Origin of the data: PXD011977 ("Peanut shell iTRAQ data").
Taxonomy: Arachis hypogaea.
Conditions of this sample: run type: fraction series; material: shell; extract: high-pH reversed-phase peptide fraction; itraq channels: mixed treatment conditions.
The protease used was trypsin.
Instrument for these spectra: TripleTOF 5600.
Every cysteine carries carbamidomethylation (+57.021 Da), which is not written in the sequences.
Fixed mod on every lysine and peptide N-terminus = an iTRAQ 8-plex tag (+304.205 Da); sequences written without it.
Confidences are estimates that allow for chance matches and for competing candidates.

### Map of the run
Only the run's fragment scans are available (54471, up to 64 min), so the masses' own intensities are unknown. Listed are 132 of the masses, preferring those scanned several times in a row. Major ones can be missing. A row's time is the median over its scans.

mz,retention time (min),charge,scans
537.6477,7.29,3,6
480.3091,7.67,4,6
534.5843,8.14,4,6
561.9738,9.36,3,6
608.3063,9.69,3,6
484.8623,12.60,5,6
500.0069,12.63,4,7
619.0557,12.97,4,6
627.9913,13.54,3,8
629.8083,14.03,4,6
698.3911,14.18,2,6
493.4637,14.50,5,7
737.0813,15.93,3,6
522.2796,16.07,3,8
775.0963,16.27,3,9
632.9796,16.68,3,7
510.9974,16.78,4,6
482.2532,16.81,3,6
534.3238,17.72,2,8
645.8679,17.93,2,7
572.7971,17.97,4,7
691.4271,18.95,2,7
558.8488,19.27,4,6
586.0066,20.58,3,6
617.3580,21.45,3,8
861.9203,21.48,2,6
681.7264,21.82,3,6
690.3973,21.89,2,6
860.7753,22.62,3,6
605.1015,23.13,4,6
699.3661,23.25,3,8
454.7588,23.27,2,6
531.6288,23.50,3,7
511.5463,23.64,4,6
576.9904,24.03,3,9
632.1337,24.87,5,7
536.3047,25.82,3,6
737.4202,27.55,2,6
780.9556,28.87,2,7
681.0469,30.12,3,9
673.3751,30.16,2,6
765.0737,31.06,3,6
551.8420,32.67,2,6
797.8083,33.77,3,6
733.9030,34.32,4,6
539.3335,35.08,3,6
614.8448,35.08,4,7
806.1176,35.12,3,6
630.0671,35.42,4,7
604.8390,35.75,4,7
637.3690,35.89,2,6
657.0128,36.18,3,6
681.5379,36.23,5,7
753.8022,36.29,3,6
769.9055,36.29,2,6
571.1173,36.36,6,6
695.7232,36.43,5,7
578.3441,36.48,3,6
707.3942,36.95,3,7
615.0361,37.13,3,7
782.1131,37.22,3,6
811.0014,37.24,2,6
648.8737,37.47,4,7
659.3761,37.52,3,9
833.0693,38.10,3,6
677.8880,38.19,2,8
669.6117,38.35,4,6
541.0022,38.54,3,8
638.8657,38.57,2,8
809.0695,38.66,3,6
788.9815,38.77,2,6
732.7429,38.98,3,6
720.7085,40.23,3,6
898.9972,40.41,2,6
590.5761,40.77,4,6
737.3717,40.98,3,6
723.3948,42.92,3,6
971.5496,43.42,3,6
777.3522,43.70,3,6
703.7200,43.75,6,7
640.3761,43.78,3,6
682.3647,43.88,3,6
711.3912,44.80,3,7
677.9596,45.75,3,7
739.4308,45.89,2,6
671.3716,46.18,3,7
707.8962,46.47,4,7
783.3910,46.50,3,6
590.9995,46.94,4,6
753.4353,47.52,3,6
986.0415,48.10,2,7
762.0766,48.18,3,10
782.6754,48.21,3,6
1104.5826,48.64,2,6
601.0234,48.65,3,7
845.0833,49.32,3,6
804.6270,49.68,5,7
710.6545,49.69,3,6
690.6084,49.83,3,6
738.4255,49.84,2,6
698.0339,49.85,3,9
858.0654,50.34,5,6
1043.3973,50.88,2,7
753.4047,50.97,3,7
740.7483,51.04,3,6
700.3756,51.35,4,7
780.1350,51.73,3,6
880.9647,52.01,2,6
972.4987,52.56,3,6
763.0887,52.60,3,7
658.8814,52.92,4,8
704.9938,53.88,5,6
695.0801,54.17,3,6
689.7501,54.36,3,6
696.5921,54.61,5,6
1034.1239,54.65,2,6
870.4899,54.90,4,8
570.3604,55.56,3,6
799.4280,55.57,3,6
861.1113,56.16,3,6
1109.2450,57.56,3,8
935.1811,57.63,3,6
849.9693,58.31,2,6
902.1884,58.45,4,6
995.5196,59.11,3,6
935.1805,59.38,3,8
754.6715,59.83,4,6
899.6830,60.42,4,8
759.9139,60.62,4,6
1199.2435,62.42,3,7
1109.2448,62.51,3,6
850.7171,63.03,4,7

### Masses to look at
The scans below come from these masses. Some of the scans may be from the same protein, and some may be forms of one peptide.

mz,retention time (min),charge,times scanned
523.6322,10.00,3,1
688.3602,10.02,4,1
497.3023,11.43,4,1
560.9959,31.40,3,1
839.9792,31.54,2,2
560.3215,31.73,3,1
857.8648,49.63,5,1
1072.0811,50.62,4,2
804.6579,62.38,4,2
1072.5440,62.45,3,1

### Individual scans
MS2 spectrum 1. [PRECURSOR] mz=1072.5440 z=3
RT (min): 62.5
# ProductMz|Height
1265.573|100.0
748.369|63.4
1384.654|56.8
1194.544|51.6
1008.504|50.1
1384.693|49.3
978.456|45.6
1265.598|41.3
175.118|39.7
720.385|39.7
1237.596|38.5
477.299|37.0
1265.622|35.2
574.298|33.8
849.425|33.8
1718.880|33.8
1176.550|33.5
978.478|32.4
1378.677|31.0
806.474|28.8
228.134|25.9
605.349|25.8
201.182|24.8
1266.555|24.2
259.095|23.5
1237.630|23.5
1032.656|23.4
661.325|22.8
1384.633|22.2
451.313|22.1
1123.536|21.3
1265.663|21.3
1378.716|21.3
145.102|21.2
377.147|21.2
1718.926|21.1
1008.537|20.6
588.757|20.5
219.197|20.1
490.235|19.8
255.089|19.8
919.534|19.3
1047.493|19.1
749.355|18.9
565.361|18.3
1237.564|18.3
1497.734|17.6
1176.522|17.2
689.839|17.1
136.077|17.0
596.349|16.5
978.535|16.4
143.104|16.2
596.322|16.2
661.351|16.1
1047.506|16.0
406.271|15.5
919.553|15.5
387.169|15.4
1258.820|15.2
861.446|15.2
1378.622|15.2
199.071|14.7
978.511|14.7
Proposed peptide: TAQDEESEALLNLLFNDFLSSGQVDR
Chance of being right: 99%
Peak assignments: b9 = 1265.573, y7 = 748.369, y12 = 1384.654, b8 = 1194.544, y9 = 1008.504, y1 = 175.118, b4 = 720.385, y11 = 1237.596, b2 = 477.299, y5 = 574.298, b5 = 849.425, b13 = 1718.880, b6 = 978.478, b10 = 1378.677, internal LN = 228.134, b3 = 605.349, internal EE = 259.095, y6 = 661.325, y10 = 1123.536, internal FND = 377.147, b7-H2O = 1047.493, y13 = 1497.734, b8-H2O = 1176.522, y8 = 861.446

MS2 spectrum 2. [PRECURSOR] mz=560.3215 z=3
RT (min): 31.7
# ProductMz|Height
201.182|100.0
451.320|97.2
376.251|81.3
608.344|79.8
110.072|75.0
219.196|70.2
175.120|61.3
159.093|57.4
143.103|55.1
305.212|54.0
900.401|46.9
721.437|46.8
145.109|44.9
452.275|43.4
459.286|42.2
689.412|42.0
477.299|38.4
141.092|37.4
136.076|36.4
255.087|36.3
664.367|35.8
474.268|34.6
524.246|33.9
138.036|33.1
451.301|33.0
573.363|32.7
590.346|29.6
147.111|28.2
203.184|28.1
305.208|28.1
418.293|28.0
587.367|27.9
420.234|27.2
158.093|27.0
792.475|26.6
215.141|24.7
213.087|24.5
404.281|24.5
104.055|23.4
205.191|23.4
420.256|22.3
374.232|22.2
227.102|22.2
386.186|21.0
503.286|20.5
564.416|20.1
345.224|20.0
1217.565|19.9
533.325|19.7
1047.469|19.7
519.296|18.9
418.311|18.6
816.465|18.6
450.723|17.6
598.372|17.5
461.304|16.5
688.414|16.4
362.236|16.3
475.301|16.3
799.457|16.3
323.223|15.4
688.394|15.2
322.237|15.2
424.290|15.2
Proposed peptide: ATMLAAQTIELGR
Chance of being right: 99%
Peak assignments: b1 = 376.251, b3 = 608.344, y1 = 175.120, tag ion = 305.212, b2-H2O = 459.286, b2 = 477.299, y4 = 474.268, y1-NH3 = 158.093, b5 = 792.475, imm(M) = 104.055, y3 = 345.224, y7 = 816.465, y6 = 688.394

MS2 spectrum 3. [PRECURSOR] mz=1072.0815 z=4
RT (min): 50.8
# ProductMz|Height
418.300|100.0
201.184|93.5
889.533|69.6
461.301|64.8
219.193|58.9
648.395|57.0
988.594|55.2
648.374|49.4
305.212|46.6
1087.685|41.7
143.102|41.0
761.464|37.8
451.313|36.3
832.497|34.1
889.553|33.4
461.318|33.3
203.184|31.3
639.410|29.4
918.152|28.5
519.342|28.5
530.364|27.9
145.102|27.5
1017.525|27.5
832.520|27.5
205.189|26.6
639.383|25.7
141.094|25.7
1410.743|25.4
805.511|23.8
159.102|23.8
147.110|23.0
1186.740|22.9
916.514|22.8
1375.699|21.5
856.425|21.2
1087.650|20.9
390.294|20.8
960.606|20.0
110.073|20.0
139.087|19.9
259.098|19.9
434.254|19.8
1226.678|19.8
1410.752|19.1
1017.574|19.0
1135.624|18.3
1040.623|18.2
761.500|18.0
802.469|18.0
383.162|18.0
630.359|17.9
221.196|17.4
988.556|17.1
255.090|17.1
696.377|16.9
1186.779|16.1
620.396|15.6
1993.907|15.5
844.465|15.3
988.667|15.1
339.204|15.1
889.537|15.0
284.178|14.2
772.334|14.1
Proposed peptide: ITEIAGVVVSFDPKPIQGDWNGAGAHTNYSTK
Chance of being right: 90%
Peak assignments: b1 = 418.300, b6 = 889.533, b3 = 648.395, b7 = 988.594, tag ion = 305.212, b4 = 761.464, y1 = 451.313, b5 = 832.497, y3 = 639.410, b2 = 519.342, y11 = 1410.743, b9 = 1186.740, y5 = 916.514, b8 = 1087.650, a1 = 390.294, a7 = 960.606, imm(H) = 110.073, y4 = 802.469, a3 = 620.396, y16-NH3 = 1993.907, internal PIQ = 339.204

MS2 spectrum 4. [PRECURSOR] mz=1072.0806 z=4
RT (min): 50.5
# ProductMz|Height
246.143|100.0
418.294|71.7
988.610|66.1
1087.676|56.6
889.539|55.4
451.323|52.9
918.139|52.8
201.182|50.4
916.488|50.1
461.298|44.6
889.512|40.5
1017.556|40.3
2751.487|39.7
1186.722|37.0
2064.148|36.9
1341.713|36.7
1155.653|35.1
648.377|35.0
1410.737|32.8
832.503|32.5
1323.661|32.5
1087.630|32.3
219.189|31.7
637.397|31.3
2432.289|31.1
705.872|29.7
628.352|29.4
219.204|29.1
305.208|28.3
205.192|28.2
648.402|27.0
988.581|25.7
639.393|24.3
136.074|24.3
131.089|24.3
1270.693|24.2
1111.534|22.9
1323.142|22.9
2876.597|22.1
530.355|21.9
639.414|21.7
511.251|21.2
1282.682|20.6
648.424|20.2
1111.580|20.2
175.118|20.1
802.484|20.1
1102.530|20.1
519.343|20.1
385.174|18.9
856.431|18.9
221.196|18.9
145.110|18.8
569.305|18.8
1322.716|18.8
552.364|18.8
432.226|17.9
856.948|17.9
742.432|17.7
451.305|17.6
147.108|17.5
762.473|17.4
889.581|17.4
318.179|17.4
Same precursor as scan 3 and at about the same time. Shared peaks include that scan's b1, b2, b5, b6, b7, b9, y1 and y11.
Proposed peptide: ITEIAGVVVSFDPKPIQGDWNGAGAHTNYSTK
Chance of being right: 90%
Peak assignments: b1 = 418.294, b7 = 988.610, b8 = 1087.676, b6 = 889.539, y1 = 451.323, y5 = 916.488, y6 = 1017.556, b9 = 1186.722, b3 = 648.377, y11 = 1410.737, b5 = 832.503, y11^2+ = 705.872, y3 = 639.393, imm(Y) = 136.074, internal PIQGD = 511.251, y9 = 1282.682, y18-NH3^2+ = 1102.530, b2 = 519.343, y7-NH3^2+ = 569.305, y2 = 552.364

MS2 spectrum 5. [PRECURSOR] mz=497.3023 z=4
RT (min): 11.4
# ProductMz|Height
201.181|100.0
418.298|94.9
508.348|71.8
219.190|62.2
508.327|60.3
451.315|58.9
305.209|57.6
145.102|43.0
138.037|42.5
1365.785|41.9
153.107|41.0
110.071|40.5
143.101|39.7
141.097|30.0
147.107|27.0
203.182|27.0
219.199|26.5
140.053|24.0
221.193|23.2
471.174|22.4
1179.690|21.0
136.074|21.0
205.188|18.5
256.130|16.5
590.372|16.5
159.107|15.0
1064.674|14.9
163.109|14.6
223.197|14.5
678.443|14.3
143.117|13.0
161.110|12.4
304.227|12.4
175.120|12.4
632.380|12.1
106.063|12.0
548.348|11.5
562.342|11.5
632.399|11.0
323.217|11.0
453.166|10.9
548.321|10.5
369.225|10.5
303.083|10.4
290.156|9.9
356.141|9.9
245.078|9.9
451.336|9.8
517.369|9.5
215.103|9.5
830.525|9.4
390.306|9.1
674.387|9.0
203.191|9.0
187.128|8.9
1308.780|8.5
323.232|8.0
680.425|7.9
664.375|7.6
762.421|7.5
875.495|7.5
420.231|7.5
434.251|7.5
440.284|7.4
Proposed peptide: IVDKDEGLGK
Chance of being right: 99%
Peak assignments: b1 = 418.298, y2 = 508.348, y1 = 451.315, b7 = 1365.785, b5^2+ = 590.372, b4 = 1064.674, y4 = 678.443, b3 = 632.399, b2 = 517.369, a1 = 390.306, b7-H2O^2+ = 674.387, b6 = 1308.780

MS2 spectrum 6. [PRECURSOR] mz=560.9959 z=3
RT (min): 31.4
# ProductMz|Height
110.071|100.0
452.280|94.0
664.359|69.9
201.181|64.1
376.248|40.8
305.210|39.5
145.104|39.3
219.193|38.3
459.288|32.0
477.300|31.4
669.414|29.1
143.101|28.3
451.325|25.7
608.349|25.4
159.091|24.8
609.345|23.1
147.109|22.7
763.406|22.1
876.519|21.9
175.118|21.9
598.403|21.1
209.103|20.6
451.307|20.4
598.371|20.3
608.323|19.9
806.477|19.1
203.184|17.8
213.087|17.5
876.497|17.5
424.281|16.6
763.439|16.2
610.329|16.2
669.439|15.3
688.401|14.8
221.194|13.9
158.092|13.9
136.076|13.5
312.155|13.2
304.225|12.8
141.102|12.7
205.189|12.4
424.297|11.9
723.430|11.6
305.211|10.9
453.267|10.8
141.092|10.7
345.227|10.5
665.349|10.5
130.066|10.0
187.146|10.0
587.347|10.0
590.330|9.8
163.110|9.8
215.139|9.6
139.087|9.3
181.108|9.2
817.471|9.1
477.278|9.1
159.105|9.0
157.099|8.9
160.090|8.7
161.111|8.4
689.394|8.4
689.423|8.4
Proposed peptide: ATMLAAQTIELGR isolated at M+2
Chance of being right: 98%
Peak assignments: b1 = 376.248, b2-H2O = 459.288, b2 = 477.300, b3 = 608.349, y1 = 175.118, y6 = 688.401, y1-NH3 = 158.092, tag ion = 305.211, y3 = 345.227, y5 = 587.347, b3-H2O = 590.330

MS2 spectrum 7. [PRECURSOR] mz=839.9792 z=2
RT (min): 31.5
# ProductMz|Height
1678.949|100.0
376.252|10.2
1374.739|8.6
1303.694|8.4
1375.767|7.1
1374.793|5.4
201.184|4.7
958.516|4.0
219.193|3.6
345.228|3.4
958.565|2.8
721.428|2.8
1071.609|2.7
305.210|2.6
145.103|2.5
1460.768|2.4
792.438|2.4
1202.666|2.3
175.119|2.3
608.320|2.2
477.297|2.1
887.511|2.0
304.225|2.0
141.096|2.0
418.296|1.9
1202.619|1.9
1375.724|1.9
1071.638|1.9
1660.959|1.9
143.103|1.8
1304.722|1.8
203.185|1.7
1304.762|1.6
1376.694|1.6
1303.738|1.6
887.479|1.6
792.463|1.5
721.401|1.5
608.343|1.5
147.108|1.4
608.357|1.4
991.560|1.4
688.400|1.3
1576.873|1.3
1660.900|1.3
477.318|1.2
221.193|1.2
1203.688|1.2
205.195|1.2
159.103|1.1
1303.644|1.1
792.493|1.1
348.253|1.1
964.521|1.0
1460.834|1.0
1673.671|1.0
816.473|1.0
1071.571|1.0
Same neutral mass as scan 2, at another charge and at about the same time. The peaks in common include that scan's b1, b2, b3, b5, y1, y3, y6 and y7.
Proposed peptide: ATMLAAQTIELGR
Chance of being right: 99%
Peak assignments: precursor = 1678.949, b1 = 376.252, y12 = 1303.694, y9 = 958.516, y3 = 345.228, b4 = 721.428, y10 = 1071.609, y11 = 1202.666, y1 = 175.119, b2 = 477.297, y8 = 887.479, b5 = 792.463, b3 = 608.343, b7 = 991.560, y6 = 688.400, a1 = 348.253, y7 = 816.473

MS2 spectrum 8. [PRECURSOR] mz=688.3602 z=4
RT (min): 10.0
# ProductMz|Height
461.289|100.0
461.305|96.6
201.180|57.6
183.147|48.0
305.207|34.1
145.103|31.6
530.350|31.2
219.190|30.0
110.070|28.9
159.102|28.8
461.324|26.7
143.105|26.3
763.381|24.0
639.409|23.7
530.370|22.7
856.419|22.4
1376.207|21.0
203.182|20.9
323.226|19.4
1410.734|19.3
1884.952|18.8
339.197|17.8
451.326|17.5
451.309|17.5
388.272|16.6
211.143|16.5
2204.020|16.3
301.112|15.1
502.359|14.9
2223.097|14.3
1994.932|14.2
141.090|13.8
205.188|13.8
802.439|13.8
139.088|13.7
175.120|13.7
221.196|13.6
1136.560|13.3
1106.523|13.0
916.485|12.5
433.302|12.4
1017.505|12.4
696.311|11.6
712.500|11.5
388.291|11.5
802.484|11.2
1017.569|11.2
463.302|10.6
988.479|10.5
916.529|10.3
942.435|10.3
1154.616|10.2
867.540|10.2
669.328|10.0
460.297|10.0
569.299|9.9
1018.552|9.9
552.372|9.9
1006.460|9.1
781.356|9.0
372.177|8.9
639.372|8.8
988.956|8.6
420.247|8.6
Proposed peptide: none found

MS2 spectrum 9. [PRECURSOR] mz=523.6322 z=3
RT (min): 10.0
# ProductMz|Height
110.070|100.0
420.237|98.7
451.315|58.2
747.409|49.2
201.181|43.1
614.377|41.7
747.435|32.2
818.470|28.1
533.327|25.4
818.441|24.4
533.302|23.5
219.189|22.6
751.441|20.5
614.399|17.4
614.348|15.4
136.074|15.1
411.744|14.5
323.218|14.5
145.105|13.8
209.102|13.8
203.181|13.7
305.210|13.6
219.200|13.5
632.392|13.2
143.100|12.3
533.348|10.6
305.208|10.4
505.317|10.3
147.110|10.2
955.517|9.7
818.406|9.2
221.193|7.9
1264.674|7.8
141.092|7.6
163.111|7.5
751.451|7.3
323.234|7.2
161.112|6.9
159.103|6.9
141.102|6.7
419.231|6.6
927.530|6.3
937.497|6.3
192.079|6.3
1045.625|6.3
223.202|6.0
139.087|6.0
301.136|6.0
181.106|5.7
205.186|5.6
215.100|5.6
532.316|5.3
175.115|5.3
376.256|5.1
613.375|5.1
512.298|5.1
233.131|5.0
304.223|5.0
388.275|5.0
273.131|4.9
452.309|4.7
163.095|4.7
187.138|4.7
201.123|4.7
Proposed peptide: DIVDAHYK
Chance of being right: 99%
Peak assignments: imm(H) = 110.070, b1 = 420.237, y1 = 451.315, b4 = 747.409, y2 = 614.377, b5 = 818.470, b2 = 533.327, y3 = 751.441, imm(Y) = 136.074, y4^2+ = 411.744, internal AH = 209.102, tag ion = 305.210, b3 = 632.392, b6 = 955.517, y5 = 937.497, internal AH-CO = 181.106, internal VD = 215.100

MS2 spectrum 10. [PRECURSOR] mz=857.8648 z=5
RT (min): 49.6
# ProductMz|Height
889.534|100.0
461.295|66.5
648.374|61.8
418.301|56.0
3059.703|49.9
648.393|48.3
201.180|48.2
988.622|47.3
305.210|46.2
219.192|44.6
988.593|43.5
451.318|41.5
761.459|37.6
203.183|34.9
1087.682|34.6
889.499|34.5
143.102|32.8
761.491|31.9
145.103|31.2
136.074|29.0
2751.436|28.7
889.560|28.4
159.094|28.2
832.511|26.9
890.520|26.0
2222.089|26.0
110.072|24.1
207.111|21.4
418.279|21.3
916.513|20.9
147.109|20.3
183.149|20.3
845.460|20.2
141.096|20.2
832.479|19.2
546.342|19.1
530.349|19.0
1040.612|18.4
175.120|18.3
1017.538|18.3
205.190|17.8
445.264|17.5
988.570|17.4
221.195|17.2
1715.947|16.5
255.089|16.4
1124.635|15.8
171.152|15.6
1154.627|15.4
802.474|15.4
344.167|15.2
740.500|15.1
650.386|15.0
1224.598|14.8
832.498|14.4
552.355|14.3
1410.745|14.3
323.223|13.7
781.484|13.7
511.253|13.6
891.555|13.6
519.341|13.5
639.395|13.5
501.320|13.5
The same neutral mass as scan 4, at another charge. The peaks in common include that scan's b6, b7, b8, y1, y2, y3, y6 and y11.
Proposed peptide: ITEIAGVVVSFDPKPIQGDWNGAGAHTNYSTK
Chance of being right: 99%
Peak assignments: b6 = 889.534, b1 = 418.301, b3 = 648.393, b7 = 988.593, y1 = 451.318, b4 = 761.459, b8 = 1087.682, imm(Y) = 136.074, imm(W) = 159.094, b5 = 832.511, imm(H) = 110.072, y5 = 916.513, y6 = 1017.538, y7 = 1154.627, y4 = 802.474, internal PKPI = 740.500, y2 = 552.355, y11 = 1410.745, internal PIQGD = 511.253, b2 = 519.341, y3 = 639.395

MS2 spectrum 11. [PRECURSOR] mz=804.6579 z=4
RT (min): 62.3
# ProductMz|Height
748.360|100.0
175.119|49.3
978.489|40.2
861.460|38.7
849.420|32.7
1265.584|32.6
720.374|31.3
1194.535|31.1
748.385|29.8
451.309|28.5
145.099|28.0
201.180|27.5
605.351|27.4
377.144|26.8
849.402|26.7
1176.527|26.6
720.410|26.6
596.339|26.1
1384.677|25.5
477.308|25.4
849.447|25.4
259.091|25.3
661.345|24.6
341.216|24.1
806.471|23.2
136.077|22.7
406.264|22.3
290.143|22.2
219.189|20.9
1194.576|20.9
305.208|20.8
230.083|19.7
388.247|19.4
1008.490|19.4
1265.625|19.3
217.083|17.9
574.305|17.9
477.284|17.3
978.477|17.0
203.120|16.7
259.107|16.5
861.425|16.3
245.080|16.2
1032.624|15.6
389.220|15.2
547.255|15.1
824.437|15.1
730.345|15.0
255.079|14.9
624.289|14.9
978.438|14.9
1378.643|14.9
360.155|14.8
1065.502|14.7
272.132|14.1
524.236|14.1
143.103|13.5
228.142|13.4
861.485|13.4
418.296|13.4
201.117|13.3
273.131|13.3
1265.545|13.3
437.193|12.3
The same neutral mass as scan 1, in a different charge state and at about the same time. Shared peaks include that scan's b4, b5, b6, b8, b9, y1, y5 and y7.
Proposed peptide: TAQDEESEALLNLLFNDFLSSGQVDR
Chance of being right: 99%
Peak assignments: y7 = 748.360, y1 = 175.119, b5 = 849.420, b9 = 1265.584, b4 = 720.374, b8 = 1194.535, b3 = 605.351, internal FND = 377.144, b8-H2O = 1176.527, internal LLN = 341.216, b1 = 406.264, y2 = 290.143, y5 = 574.305, b6 = 978.477, y3 = 389.220, y7-H2O = 730.345, b10 = 1378.643, internal SSGQ = 360.155, b7 = 1065.502, y2-H2O = 272.132

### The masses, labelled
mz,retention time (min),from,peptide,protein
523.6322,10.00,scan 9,DIVDAHYK,Glutamine synthetase (A0A445D1F4)
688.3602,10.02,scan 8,no label,-
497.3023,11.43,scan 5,IVDKDEGLGK,Uncharacterized protein (A0A445EKU2)
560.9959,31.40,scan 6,ATMLAAQTIELGR isolated at M+2,Uncharacterized protein (A0A445EKU2)
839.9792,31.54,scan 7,ATMLAAQTIELGR,Uncharacterized protein (A0A445EKU2)
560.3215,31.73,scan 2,ATMLAAQTIELGR,Uncharacterized protein (A0A445EKU2)
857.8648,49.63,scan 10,ITEIAGVVVSFDPKPIQGDWNGAGAHTNYSTK,Glutamine synthetase (A0A445D1F4)
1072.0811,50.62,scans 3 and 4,ITEIAGVVVSFDPKPIQGDWNGAGAHTNYSTK,Glutamine synthetase (A0A445D1F4)
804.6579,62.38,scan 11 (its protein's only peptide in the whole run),TAQDEESEALLNLLFNDFLSSGQVDR,Nucleoporin Nup133/Nup155-like N-terminal domain-containing protein (A0A445C2T7) (rests on one peptide)
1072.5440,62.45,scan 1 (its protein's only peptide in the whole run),TAQDEESEALLNLLFNDFLSSGQVDR,Nucleoporin Nup133/Nup155-like N-terminal domain-containing protein (A0A445C2T7) (rests on one peptide)

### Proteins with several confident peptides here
- Scans 2, 5, 6 and 7: 2 peptides of Uncharacterized protein (Ahy_A01g000656, A0A445EKU2). These scans cover residues 98-110 and 218-227 of its 435 residues.
- Scans 3, 4, 9 and 10: 2 peptides of Glutamine synthetase (Ahy_A05g022752, A0A445D1F4). These scans cover residues 171-178 and 225-256 of its 357 residues.